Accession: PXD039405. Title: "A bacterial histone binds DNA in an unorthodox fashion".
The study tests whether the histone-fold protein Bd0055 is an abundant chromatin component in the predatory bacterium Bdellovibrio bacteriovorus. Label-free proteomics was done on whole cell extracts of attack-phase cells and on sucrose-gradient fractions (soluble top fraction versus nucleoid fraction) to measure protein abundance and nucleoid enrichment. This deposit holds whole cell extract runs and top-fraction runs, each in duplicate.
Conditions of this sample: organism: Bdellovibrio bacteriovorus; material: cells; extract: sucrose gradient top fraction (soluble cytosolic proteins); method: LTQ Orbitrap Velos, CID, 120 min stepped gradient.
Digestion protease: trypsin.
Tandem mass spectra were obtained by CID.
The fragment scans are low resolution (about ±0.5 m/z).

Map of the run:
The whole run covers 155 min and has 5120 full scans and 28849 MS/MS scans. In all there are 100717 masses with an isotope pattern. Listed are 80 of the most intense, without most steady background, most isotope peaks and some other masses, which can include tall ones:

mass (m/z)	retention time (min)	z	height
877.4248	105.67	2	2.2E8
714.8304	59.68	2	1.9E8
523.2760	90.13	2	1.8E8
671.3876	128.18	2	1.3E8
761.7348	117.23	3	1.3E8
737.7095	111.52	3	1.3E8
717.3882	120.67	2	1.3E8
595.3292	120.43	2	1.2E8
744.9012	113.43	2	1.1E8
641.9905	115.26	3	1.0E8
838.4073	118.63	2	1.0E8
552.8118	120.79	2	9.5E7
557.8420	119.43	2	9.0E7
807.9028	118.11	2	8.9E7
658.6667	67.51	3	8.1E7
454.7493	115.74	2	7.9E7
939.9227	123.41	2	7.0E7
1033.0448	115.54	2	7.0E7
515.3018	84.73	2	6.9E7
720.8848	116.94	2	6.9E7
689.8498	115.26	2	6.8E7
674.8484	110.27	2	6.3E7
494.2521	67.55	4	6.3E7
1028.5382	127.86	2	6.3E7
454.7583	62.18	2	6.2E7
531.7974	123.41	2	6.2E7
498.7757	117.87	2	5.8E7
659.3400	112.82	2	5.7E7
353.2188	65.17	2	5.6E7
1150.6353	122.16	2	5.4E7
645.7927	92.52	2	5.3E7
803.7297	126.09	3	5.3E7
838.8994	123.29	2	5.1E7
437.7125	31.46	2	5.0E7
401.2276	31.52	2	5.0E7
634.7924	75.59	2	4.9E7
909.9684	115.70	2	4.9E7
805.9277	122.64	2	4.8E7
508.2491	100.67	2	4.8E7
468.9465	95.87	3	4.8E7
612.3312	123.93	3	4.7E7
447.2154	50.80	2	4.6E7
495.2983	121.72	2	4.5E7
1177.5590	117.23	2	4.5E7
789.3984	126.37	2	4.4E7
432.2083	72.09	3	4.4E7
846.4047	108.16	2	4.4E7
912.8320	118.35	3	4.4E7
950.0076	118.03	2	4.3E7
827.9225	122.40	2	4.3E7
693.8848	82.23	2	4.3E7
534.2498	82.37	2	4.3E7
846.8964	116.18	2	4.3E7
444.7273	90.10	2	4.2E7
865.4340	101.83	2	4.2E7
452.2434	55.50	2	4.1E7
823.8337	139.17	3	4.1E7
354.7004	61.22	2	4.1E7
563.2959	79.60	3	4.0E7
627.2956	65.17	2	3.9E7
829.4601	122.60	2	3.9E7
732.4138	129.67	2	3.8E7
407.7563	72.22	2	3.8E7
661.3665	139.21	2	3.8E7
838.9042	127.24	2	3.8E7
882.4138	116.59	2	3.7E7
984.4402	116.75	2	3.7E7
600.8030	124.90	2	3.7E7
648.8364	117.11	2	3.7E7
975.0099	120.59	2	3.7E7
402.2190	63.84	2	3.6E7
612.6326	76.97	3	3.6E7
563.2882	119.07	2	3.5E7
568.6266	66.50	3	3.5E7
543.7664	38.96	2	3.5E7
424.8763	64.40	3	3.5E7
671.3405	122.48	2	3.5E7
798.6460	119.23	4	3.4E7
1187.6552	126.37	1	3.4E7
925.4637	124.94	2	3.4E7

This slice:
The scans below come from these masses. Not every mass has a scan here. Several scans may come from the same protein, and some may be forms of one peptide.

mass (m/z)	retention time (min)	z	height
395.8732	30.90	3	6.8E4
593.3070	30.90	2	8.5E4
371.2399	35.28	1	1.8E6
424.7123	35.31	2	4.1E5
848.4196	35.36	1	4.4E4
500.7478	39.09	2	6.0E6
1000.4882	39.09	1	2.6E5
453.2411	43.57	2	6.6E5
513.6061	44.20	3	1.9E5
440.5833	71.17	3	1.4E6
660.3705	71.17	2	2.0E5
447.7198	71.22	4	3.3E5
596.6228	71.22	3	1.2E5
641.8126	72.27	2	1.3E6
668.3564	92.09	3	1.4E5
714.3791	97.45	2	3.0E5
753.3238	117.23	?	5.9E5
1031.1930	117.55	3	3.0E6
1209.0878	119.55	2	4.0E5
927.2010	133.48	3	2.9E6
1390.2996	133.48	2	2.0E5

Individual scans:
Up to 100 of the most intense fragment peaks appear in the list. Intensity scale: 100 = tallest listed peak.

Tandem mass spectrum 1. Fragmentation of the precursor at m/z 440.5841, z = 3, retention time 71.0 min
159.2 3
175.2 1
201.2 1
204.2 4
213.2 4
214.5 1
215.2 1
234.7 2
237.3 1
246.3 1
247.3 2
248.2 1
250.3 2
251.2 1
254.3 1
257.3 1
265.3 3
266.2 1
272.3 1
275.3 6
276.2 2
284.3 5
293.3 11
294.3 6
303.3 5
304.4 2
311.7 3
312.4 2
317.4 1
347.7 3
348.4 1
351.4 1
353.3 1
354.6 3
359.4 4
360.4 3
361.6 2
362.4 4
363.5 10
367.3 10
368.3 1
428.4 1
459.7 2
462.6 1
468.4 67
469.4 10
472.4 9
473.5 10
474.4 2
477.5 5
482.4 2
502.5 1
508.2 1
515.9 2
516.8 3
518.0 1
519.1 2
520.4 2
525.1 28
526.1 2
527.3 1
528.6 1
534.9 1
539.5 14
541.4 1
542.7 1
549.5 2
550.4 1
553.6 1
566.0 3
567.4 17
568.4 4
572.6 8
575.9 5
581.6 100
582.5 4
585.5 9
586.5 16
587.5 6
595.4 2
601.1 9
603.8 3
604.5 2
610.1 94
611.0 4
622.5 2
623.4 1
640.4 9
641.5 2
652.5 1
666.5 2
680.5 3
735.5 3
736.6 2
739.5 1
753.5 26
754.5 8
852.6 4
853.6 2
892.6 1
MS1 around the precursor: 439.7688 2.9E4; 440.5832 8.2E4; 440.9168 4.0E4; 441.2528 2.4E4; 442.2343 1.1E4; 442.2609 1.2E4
Assignments: {"581.6": "y(10)++", "610.1": "y(11)++", "468.4": "y(4)", "525.1": "y(9)++", "753.5": "b(7)", "567.4": "y(5)", "469.4": "y(4) 13C", "367.3": "y(3)", "601.1": "y(11)-H2O++", "640.4": "b(6)", "754.5": "b(7) 13C", "572.6": "y(10)-H2O++", "477.5": "b(9)++", "568.4": "y(5) 13C", "204.2": "y(2)", "852.6": "b(8)", "159.2": "b(2)", "680.5": "y(6)", "234.7": "y(4)++", "641.5": "b(6) 13C", "853.6": "b(8) 13C", "368.3": "y(3) 13C"}
Potential peptides:
  TGIRPDLVTYGK (confidence 99%)

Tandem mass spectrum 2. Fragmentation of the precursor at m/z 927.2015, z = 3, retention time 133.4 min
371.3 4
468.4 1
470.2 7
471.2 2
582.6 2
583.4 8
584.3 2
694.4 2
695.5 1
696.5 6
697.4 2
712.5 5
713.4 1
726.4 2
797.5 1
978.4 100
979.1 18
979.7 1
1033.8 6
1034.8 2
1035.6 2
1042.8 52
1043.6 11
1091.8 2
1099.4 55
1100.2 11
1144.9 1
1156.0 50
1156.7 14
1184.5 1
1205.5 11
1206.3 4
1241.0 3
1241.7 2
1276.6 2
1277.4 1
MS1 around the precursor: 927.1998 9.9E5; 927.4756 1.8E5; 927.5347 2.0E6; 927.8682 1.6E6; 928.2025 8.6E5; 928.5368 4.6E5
Assignments: {"978.4": "y(17)++", "1099.4": "y(19)++", "1042.8": "y(18)++", "1156.0": "y(20)++", "1205.5": "y(21)++", "583.4": "b(6)", "470.2": "b(5)", "696.5": "b(7)", "1033.8": "y(18)-H2O++", "371.3": "b(4)", "1241.0": "y(22)++", "1035.6": "b(10)", "584.3": "b(6) 13C", "471.2": "b(5) 13C", "697.4": "b(7) 13C"}
Potential peptides:
  DIAAVIIEPLPANYGLLVQRPEFLK (confidence 90%)

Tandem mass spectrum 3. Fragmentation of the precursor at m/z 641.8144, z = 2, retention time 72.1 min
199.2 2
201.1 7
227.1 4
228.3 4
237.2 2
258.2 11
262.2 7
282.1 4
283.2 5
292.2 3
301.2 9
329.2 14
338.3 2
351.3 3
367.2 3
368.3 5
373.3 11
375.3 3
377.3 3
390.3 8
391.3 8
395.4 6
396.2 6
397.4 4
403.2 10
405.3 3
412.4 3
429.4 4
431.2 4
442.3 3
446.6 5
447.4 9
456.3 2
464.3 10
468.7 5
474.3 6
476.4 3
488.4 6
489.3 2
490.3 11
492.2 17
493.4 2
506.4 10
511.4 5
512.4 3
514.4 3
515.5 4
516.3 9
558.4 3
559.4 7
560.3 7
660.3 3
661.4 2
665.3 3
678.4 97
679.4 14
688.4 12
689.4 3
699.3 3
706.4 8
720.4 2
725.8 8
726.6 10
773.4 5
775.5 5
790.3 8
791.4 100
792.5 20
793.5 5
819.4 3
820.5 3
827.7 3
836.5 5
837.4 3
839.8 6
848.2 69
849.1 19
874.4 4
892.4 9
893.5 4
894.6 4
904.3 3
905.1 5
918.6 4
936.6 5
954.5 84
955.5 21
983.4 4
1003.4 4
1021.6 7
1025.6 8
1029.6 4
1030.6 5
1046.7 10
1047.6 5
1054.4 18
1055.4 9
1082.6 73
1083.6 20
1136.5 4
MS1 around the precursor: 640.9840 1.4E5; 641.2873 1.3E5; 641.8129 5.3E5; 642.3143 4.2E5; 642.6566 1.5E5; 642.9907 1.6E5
Assignments: {"791.4": "y(7)", "678.4": "y(6)", "954.5": "y(8)", "1082.6": "y(10)", "955.5": "y(8) 13C", "792.5": "y(7) 13C", "1083.6": "y(10) 13C", "492.2": "b(5)", "329.2": "b(4)", "679.4": "y(6) 13C", "688.4": "b(7)-H2O", "490.3": "y(4)", "373.3": "y(3)-H2O", "258.2": "b(3)", "464.3": "a(5)", "892.4": "b(9)", "301.2": "a(4)", "391.3": "y(3)", "706.4": "b(7)", "1025.6": "y(9)", "560.3": "y(5)-NH3", "1021.6": "b(10)", "201.1": "b(2)", "262.2": "y(2)", "559.4": "y(5)-H2O", "474.3": "b(5)-H2O", "773.4": "y(7)-H2O", "936.6": "y(8)-H2O", "775.5": "b(8)-H2O", "874.4": "b(9)-H2O", "893.5": "b(9) 13C", "1136.5": "b(11)", "689.4": "b(7)-H2O 13C", "660.3": "y(6)-H2O"}
Potential peptides:
  AEGAYLTSVEDK (confidence 99%)

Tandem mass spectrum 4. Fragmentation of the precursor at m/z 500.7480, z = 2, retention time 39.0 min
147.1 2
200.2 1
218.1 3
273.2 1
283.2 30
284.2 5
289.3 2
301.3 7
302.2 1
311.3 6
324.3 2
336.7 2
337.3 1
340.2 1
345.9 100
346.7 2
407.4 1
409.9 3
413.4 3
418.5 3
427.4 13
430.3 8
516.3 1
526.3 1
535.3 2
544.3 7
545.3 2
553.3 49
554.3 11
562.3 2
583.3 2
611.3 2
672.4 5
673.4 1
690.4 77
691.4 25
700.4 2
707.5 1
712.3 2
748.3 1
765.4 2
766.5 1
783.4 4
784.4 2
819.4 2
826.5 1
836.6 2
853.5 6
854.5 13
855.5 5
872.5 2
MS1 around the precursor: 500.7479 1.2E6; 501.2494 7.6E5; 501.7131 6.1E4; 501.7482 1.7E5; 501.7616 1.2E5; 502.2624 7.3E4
Assignments: {"345.9": "y(6)++", "690.4": "y(6)", "553.3": "y(5)", "283.2": "a(2)", "691.4": "y(6) 13C", "854.5": "b(7)", "427.4": "y(7)++", "554.3": "y(5) 13C", "430.3": "b(3)-H2O", "311.3": "b(2)", "853.5": "y(7)", "672.4": "y(6)-H2O", "855.5": "b(7) 13C", "783.4": "b(6)", "218.1": "y(2)", "611.3": "b(4)", "289.3": "y(3)", "535.3": "y(5)-H2O", "712.3": "b(5)", "147.1": "y(1)", "784.4": "b(6) 13C"}
Potential peptides:
  FYHYTAAK (confidence 99%)

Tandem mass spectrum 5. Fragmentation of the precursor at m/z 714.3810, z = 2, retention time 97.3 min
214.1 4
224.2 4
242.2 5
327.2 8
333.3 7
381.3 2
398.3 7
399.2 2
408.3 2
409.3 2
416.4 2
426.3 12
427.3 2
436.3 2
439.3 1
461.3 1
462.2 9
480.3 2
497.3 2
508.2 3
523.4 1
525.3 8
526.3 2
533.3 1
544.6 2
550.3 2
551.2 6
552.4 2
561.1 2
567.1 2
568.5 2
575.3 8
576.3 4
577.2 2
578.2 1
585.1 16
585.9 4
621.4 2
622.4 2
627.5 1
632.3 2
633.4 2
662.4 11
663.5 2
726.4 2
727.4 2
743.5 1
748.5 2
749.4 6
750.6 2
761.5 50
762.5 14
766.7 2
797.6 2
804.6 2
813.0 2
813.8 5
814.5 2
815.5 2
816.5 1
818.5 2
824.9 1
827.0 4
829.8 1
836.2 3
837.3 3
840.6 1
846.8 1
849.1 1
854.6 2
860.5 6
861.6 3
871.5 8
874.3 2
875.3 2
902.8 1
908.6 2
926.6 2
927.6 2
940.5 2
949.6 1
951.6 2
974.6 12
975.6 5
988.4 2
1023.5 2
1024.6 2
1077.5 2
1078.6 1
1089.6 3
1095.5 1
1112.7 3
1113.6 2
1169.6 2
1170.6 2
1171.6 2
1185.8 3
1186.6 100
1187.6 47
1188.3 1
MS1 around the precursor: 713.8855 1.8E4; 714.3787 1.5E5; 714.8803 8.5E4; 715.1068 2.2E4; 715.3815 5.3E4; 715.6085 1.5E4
Assignments: {"1186.6": "y(11)", "761.5": "y(7)", "1187.6": "y(11) 13C", "585.1": "y(11)-H2O++", "762.5": "y(7) 13C", "662.4": "y(6)", "462.2": "y(4)", "575.3": "y(5)", "333.3": "y(3)", "860.5": "y(8)", "551.2": "b(5)-NH3", "749.4": "b(7)-NH3", "242.2": "b(2)", "224.2": "b(2)-H2O", "576.3": "y(5) 13C", "214.1": "a(2)", "861.6": "y(8) 13C", "1089.6": "y(10)", "381.3": "y(7)++", "748.5": "b(7)-H2O", "436.3": "b(4)-NH3", "663.5": "y(6) 13C", "750.6": "b(7)-NH3 13C"}
Potential peptides:
  QIPNN[+0.9840]VVSLESAR (confidence 70%)
  QIPN[+0.9840]NVVSLESAR (confidence 30%)
The doubt is over which residue is modified.

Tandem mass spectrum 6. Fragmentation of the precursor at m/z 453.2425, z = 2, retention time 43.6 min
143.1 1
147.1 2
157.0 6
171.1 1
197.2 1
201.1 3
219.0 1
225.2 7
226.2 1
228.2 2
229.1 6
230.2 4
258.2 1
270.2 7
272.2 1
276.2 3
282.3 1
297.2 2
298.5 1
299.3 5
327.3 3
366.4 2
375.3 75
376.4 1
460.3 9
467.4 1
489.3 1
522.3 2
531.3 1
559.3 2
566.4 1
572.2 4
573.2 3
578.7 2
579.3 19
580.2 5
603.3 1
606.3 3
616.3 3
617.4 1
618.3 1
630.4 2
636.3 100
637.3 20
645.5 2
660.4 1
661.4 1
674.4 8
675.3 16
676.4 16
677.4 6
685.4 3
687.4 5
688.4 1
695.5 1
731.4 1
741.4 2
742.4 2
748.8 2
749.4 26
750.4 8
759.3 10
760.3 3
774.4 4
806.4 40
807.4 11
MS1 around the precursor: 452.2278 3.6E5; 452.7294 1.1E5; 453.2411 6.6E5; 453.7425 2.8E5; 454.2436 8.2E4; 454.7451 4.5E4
Assignments: {"636.3": "y(6)", "375.3": "y(3) or y(7)++", "806.4": "y(8)", "749.4": "y(7)", "637.3": "y(6) 13C", "579.3": "y(5)", "807.4": "y(8) 13C", "759.3": "b(8)", "750.4": "y(7) 13C", "270.2": "b(3)", "157.0": "b(2)", "580.2": "y(5) 13C", "299.3": "a(4)", "327.3": "b(4)", "276.2": "y(2)", "760.3": "b(8) 13C", "522.3": "y(4)", "630.4": "b(7)", "147.1": "y(1)"}
Potential peptides:
  VGLGGM[+15.9949]VEK (confidence 99%)

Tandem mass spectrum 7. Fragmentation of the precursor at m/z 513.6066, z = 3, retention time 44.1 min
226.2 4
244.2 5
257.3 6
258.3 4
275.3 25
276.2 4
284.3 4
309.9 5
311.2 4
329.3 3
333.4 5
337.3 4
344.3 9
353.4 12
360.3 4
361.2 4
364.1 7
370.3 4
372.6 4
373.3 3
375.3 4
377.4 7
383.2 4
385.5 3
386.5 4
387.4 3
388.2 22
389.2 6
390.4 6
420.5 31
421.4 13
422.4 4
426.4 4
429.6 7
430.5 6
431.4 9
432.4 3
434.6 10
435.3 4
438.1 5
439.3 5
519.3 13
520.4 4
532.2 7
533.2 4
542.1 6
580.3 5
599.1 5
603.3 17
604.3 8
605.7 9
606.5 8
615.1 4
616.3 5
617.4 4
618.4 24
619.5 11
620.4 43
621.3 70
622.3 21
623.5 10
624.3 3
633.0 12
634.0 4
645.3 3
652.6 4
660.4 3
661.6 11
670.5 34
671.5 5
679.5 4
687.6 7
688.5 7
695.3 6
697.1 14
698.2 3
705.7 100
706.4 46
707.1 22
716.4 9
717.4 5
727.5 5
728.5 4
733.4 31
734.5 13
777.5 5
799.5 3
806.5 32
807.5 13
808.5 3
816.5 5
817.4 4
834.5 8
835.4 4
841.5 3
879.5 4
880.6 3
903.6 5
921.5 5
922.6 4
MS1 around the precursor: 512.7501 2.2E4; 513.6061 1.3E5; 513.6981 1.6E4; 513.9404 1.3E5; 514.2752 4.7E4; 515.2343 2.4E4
Assignments: {"705.7": "y(13)++", "620.4": "b(6)", "670.5": "y(12)++", "806.5": "y(7)", "733.4": "b(7)", "275.3": "y(2)", "618.4": "y(5)", "603.3": "b(6)-NH3", "697.1": "b(13)++ or y(13)-H2O++", "519.3": "y(4)", "734.5": "b(7) 13C", "807.5": "y(7) 13C", "633.0": "b(12)++", "353.4": "y(6)++", "619.5": "y(5) 13C", "661.6": "y(12)-H2O++", "716.4": "b(7)-NH3", "604.3": "b(6)-NH3 13C", "834.5": "b(8)", "921.5": "b(9)", "439.3": "b(5)-H2O", "717.4": "b(7)-NH3 13C", "922.6": "b(9) 13C", "835.4": "b(8) 13C", "520.4": "y(4) 13C", "329.3": "b(3)"}
Potential peptides:
  KAEGAYLTSVEDKK (confidence 99%)

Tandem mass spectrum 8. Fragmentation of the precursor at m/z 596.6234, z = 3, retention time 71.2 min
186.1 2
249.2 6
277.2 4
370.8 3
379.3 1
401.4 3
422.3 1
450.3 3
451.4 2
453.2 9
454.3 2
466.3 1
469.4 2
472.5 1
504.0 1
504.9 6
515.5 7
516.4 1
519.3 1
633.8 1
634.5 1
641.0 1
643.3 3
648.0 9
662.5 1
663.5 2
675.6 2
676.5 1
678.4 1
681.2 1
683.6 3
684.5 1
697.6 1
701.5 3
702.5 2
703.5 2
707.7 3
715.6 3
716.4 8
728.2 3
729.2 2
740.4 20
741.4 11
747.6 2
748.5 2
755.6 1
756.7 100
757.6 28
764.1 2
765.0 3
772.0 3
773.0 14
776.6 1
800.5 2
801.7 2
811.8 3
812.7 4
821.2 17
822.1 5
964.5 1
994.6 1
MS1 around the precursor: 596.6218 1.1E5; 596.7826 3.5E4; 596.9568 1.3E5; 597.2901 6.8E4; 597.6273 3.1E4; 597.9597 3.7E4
Assignments: {"756.7": "y(13)++", "821.2": "y(14)++ or b(14)++", "648.0": "y(11)++", "249.2": "a(2)", "277.2": "b(2)", "715.6": "b(12)++", "772.0": "b(13)++", "701.5": "y(6)", "800.5": "y(7)", "702.5": "y(6) 13C"}
Potential peptides:
  FEGC[+57.0215]YHGHVDNLLVK (confidence 99%)

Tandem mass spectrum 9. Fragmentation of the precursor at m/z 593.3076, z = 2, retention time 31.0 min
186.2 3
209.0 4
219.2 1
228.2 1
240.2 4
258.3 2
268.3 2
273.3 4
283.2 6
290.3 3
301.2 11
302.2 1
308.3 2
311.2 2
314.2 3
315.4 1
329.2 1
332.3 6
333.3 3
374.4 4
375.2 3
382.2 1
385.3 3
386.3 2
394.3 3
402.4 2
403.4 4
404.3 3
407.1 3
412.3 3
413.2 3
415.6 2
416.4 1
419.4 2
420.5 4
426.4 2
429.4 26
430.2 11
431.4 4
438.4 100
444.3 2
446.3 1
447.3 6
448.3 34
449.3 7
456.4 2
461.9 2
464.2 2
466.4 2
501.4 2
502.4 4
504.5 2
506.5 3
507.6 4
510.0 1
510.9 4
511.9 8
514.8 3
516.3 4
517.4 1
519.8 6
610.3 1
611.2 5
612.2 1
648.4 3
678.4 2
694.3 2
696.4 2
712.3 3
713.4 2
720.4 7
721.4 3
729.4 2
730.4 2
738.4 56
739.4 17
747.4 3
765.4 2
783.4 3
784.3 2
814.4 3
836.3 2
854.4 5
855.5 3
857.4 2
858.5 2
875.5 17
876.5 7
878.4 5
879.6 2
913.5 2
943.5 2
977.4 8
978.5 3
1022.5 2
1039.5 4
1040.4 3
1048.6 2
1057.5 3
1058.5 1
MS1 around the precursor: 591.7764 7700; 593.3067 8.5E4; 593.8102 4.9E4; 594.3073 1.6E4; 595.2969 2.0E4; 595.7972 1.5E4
Relative to scan 4, the neutral mass is about 185.12 Da heavier. Recurring here: that scan's b(2), b(4), b(5), b(6) and b(7). Moved by the same mass, divided by the ion's charge: scan 4's y(1) to 332.3 (y(2) here), y(2) to 403.4 (y(3) here), y(5) to 738.4 (y(6) here), y(6) to 875.5 (y(7) here), y(6)++ to 438.4 (y(7)++ here).
Assignments: {"438.4": "y(7)++", "738.4": "y(6)", "448.3": "b(3)", "429.4": "y(7)-H2O++", "875.5": "y(7)", "739.4": "y(6) 13C", "449.3": "b(3) 13C", "876.5": "y(7) 13C", "720.4": "y(6)-H2O", "332.3": "y(2)", "283.2": "a(2)", "854.4": "b(7)", "611.2": "b(4)", "403.4": "y(3)", "1039.5": "b(8)", "712.3": "b(5)", "783.4": "b(6)", "314.2": "y(2)-H2O", "1040.4": "b(8) 13C", "385.3": "y(3)-H2O", "855.5": "b(7) 13C", "311.2": "b(2)", "858.5": "y(7)-NH3", "694.3": "b(5)-H2O", "784.3": "b(6) 13C", "713.4": "b(5) 13C", "612.2": "b(4) 13C"}
Potential peptides:
  FYHYTAAK[+57.0215]K (confidence 90%)

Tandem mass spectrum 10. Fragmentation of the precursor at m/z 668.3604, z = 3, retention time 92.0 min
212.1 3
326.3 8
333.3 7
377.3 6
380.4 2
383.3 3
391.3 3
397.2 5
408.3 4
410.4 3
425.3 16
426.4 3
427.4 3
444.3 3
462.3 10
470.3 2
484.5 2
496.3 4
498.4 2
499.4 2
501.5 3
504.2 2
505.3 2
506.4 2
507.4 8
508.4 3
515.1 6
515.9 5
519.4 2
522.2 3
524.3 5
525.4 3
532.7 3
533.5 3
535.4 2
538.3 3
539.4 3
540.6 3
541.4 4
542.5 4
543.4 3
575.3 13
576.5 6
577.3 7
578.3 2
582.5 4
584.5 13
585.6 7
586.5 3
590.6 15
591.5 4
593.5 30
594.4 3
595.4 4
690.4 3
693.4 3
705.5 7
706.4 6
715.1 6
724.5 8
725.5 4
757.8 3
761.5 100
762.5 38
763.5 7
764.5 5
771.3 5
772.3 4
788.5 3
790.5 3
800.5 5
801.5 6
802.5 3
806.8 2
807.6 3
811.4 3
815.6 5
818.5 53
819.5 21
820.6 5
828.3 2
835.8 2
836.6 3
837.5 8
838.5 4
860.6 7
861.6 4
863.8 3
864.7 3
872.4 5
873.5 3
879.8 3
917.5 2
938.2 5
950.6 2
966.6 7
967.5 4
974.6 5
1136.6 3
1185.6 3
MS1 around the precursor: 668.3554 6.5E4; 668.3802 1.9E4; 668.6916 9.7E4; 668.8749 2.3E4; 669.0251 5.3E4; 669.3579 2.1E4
Assignments: {"761.5": "y(7)", "818.5": "b(6)", "762.5": "y(7) 13C", "593.5": "y(11)++", "819.5": "b(6) 13C", "584.5": "y(11)-H2O++", "575.3": "y(5)", "462.3": "y(4)", "860.6": "y(8)", "577.3": "b(4)", "333.3": "y(3)", "576.5": "y(5) 13C", "801.5": "b(6)-NH3", "800.5": "b(6)-H2O", "974.6": "y(9)", "861.6": "y(8) 13C", "391.3": "b(3)", "1185.6": "y(11)", "802.5": "b(6)-NH3 13C", "444.3": "y(4)-H2O", "578.3": "b(4) 13C"}
Potential peptides:
  KFDK[+58.0055]QIPNNVVSLESAR (confidence 70%)
  other (confidence 30%)

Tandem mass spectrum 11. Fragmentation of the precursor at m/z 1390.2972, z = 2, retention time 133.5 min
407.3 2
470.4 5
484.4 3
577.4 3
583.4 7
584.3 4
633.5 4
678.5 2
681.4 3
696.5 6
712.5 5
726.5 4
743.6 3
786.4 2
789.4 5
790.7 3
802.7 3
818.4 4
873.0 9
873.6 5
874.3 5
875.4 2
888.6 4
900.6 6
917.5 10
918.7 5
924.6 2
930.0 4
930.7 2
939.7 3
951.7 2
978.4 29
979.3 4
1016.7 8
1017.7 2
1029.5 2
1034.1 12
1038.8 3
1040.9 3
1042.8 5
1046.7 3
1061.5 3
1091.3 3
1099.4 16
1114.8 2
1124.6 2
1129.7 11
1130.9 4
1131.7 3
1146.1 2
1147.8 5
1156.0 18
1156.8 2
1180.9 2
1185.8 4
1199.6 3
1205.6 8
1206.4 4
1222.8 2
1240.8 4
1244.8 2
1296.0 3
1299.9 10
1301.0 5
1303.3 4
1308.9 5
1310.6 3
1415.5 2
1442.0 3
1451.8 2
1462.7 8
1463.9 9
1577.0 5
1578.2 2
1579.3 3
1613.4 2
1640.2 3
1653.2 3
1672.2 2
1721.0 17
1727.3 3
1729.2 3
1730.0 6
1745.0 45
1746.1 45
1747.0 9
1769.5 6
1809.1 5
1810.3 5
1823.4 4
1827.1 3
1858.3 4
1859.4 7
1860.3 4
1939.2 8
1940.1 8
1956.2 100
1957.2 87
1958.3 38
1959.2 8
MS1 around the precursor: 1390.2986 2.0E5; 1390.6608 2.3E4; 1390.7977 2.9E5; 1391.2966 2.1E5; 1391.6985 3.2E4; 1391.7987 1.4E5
The same neutral mass as scan 2, at another charge and at about the same time. The peaks in common include that scan's b(5), b(6), b(7), y(17)++, y(19)++, y(20)++ and y(22)++.
Assignments: {"1745.0": "y(15)", "1746.1": "y(15) 13C", "978.4": "y(17)++", "1156.0": "y(20)++", "1099.4": "y(19)++", "1129.7": "y(9)", "917.5": "y(7)", "1299.9": "y(11)", "1463.9": "b(14)-NH3", "873.0": "y(15)++", "1016.7": "y(8)", "1462.7": "y(12) or b(14)-H2O", "583.4": "b(6)", "696.5": "b(7)", "900.6": "y(7)-NH3", "1577.0": "y(13)", "1301.0": "y(11) 13C", "918.7": "y(7) 13C", "470.4": "b(5)", "633.5": "y(5)", "1240.8": "y(22)++", "1130.9": "y(9) 13C", "1185.8": "b(12)-H2O", "678.5": "b(7)-H2O", "1114.8": "b(11)-H2O", "407.3": "y(3)", "1578.2": "y(13) 13C"}
Potential peptides:
  DIAAVIIEPLPANYGLLVQRPEFLK (confidence 99%)

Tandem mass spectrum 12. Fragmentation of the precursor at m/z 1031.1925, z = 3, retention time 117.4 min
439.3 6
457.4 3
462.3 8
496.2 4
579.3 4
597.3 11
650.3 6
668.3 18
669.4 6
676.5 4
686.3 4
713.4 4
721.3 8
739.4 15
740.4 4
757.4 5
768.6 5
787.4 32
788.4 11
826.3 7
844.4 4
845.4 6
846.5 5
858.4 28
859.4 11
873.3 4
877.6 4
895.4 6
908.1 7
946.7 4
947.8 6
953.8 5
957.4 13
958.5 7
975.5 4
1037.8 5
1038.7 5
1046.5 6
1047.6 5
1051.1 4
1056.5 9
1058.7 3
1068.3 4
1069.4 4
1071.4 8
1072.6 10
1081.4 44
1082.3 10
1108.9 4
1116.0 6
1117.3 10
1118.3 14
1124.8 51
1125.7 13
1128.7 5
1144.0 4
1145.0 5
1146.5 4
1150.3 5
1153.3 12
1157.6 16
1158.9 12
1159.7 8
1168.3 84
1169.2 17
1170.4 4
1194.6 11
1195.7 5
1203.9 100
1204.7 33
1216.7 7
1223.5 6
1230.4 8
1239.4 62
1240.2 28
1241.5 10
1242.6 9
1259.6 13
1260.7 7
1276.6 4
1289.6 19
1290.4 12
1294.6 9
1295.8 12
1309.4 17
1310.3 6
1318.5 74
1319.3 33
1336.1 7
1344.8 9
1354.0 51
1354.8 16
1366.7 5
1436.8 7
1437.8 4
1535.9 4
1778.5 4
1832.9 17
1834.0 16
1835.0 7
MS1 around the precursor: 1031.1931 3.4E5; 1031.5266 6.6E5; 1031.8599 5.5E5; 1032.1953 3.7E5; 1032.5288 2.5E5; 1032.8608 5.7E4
Assignments: {"1203.9": "y(25)++", "1168.3": "y(24)++", "1318.5": "y(28)++", "1239.4": "y(26)++", "1124.8": "y(23)++", "1354.0": "y(29)++", "1081.4": "y(22)++", "787.4": "y(7)", "858.4": "y(8)", "1289.6": "y(27)++", "668.3": "b(9)-H2O", "1309.4": "y(28)-H2O++", "1832.9": "y(18)", "1157.6": "y(11)", "1834.0": "y(18) 13C", "739.4": "b(10)-H2O", "1259.6": "b(16)", "957.4": "y(9)", "1153.3": "b(27)++", "597.3": "b(8)-H2O", "1194.6": "y(25)-H2O++", "859.4": "y(8) 13C", "788.4": "y(7) 13C", "1241.5": "b(16)-H2O", "1117.3": "b(26)++", "1344.8": "y(29)-H2O++", "1056.5": "y(10)", "1242.6": "b(16)-H2O 13C", "1294.6": "y(12)", "462.3": "y(4)", "958.5": "y(9) 13C", "1260.7": "b(16) 13C", "1436.8": "y(14)", "669.4": "b(9)-H2O 13C", "757.4": "b(10)", "1535.9": "y(15)", "740.4": "b(10)-H2O 13C", "686.3": "b(9)", "844.4": "b(11)", "1276.6": "y(12)-H2O", "496.2": "b(7)-H2O", "1146.5": "b(15)", "457.4": "b(6)"}
Potential peptides:
  AGSGLAGTAASSSAGIPAEVAAHTVVAPLDDEAK (confidence 99%)

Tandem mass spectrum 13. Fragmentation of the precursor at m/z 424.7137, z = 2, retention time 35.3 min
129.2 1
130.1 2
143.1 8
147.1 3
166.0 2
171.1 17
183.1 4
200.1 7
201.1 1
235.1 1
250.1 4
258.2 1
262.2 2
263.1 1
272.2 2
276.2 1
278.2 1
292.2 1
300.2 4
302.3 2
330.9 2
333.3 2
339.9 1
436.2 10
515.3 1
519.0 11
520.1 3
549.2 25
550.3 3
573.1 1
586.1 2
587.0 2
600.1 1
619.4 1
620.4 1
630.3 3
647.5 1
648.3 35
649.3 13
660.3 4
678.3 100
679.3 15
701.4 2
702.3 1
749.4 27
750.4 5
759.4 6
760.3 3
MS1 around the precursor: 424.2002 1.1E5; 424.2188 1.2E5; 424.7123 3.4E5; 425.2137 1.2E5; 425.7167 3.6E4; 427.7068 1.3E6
Assignments: {"678.3": "y(5)", "749.4": "y(6)", "549.2": "y(4)", "171.1": "b(2)", "679.3": "y(5) 13C", "436.2": "y(3)", "143.1": "a(2)", "750.4": "y(6) 13C", "300.2": "b(3)", "660.3": "y(5)-H2O", "550.3": "y(4) 13C", "147.1": "y(1)"}
Potential peptides:
  VAELC[+57.0215]EK (confidence 99%)

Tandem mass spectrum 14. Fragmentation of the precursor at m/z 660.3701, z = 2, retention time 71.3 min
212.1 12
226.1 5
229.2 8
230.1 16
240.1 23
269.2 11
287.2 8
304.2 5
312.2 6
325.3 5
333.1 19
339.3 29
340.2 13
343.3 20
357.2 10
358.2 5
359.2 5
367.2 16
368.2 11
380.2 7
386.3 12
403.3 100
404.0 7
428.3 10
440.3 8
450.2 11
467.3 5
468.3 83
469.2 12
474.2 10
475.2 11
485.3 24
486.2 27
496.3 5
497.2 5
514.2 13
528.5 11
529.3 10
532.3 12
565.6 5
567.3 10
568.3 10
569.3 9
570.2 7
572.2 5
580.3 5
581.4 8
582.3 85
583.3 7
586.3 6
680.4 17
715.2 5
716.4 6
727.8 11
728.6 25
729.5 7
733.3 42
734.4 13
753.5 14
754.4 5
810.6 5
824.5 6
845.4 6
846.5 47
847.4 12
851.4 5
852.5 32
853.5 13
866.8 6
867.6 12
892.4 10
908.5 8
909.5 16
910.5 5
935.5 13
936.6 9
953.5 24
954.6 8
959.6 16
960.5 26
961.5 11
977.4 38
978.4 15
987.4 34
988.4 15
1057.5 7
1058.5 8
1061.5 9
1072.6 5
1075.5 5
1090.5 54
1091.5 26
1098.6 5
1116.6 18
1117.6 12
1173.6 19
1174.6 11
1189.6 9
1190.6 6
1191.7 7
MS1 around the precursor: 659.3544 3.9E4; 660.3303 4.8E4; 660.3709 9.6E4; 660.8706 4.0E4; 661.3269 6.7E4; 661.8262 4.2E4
The same neutral mass as scan 1, at another charge and at about the same time. The peaks in common include scan 1's b(7), b(8), y(3), y(4), y(5), y(6) and y(10)++.
Assignments: {"468.3": "y(4)", "852.5": "b(8)", "953.5": "b(9)", "1173.6": "b(11)", "1116.6": "b(10)", "680.4": "y(6)", "367.2": "y(3)", "753.5": "b(7)", "853.5": "b(8) 13C", "935.5": "b(9)-H2O", "469.2": "y(4) 13C", "1117.6": "b(10) 13C", "1174.6": "b(11) 13C", "450.2": "y(4)-H2O", "567.3": "y(5)", "428.3": "b(4)", "892.4": "y(8)", "936.6": "b(9)-H2O 13C", "954.6": "b(9) 13C", "581.4": "y(10)++", "824.5": "a(8)", "754.4": "b(7) 13C", "1098.6": "b(10)-H2O"}
Potential peptides:
  TGIRPDLVTYGK (confidence 99%)

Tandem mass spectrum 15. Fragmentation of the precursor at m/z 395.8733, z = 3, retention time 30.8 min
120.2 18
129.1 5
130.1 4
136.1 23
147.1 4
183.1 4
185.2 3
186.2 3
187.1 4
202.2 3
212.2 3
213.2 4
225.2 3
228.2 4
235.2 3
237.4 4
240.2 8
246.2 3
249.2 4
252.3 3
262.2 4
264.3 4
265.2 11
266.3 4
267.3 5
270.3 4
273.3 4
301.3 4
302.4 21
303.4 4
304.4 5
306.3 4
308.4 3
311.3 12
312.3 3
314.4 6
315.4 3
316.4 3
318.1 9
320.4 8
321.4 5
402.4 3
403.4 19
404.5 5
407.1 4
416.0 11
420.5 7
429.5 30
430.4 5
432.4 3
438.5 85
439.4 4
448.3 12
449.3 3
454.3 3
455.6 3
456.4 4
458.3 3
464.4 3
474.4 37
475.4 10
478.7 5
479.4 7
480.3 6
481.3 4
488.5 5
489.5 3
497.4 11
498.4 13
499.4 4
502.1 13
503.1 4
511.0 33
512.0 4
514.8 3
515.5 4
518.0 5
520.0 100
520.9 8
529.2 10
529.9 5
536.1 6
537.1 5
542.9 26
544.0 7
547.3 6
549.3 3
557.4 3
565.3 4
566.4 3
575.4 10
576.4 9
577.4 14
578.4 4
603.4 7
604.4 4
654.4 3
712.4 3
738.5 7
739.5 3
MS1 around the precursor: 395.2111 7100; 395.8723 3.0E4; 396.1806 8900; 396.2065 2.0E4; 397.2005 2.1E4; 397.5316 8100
Same neutral mass as scan 9, in a different charge state and at about the same time. The peaks in common include scan 9's b(2), b(3), b(5), y(3), y(6) and y(7)++.
Assignments: {"520.0": "y(8)++", "438.5": "y(7)++", "474.4": "y(4)", "511.0": "y(8)-H2O++", "429.5": "y(7)-H2O++", "136.1": "immonium Y", "403.4": "y(3)", "120.2": "immonium F", "311.3": "b(2)", "448.3": "b(3)", "575.4": "y(5)", "475.4": "y(4) 13C", "738.5": "y(6)", "404.5": "y(3) 13C", "449.3": "b(3) 13C", "712.4": "b(5)", "739.5": "y(6) 13C"}
Potential peptides:
  FYHYTAAK[+57.0215]K (confidence 70%)
  other (confidence 30%)

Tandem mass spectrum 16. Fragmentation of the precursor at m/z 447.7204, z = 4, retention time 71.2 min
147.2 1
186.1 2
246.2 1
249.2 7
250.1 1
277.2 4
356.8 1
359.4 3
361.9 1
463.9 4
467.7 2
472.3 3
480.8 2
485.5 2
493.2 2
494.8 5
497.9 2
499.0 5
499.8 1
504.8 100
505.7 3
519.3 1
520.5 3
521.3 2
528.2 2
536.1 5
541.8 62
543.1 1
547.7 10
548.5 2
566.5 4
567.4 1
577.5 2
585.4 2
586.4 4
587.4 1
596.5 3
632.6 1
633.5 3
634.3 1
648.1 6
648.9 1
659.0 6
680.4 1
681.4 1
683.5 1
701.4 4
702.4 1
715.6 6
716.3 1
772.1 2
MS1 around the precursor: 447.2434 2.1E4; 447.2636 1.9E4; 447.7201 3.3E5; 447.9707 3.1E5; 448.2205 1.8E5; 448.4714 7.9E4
The same neutral mass as scan 8, in a different charge state and at about the same time. Recurring here: that scan's b(2), b(13)++, y(6) and y(11)++.
Assignments: {"504.8": "y(13)+++", "541.8": "y(14)-H2O+++ or b(14)-H2O+++", "547.7": "y(14)+++", "249.2": "a(2)", "648.1": "y(11)++", "659.0": "b(11)++", "494.8": "b(8)++", "701.4": "y(6)", "586.4": "y(5)", "277.2": "b(2)", "566.5": "y(10)++", "359.4": "y(3)", "472.3": "y(4)", "772.1": "b(13)++", "587.4": "y(5) 13C", "702.4": "y(6) 13C"}
Potential peptides:
  FEGC[+57.0215]YHGHVDNLLVK (confidence 99%)

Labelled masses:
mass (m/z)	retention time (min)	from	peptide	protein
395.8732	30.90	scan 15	FYHYTAAK[+57.0215]K (uncertain)	Uncharacterized protein (Q6MLN7), if the peptide is right
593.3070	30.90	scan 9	FYHYTAAK[+57.0215]K	Uncharacterized protein (Q6MLN7)
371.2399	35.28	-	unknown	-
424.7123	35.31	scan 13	VAELC[+57.0215]EK	hemL
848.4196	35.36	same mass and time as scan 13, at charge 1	VAELC[+57.0215]EK	hemL
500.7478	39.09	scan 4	FYHYTAAK	Uncharacterized protein (Q6MLN7)
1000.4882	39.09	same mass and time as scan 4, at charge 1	FYHYTAAK	Uncharacterized protein (Q6MLN7)
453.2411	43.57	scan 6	VGLGGM[+15.9949]VEK	hemL
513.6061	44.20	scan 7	KAEGAYLTSVEDKK	hemL
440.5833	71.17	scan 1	TGIRPDLVTYGK	hemL
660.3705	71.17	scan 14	TGIRPDLVTYGK	hemL
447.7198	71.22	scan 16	FEGC[+57.0215]YHGHVDNLLVK	hemL
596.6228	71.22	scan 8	FEGC[+57.0215]YHGHVDNLLVK	hemL
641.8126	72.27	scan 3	AEGAYLTSVEDK	hemL
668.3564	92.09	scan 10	KFDK[+58.0055]QIPNNVVSLESAR (uncertain)	Uncharacterized protein (Q6MLN7), if the peptide is right
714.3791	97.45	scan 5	QIPNN[+0.9840]VVSLESAR (site uncertain)	Uncharacterized protein (Q6MLN7)
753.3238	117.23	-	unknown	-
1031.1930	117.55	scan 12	AGSGLAGTAASSSAGIPAEVAAHTVVAPLDDEAK	hemL
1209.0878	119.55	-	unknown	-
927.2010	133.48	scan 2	DIAAVIIEPLPANYGLLVQRPEFLK	hemL
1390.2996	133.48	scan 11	DIAAVIIEPLPANYGLLVQRPEFLK	hemL

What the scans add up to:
- Scans 1, 2, 3, 6, 7, 8, 11, 12, 13, 14 and 16: 8 peptides of Glutamate-1-semialdehyde 2,1-aminomutase (hemL, Q6MHT9). These scans cover residues 40-53, 140-188, 199-223, 225-231 and 247-267 of its 426 residues.
- Scans 4, 5 and 9: 3 peptides of Uncharacterized protein (Bd1970, Q6MLN7). These scans cover residues 41-53 and 95-103 of its 105 residues. Scans 10 and 15 may belong here too.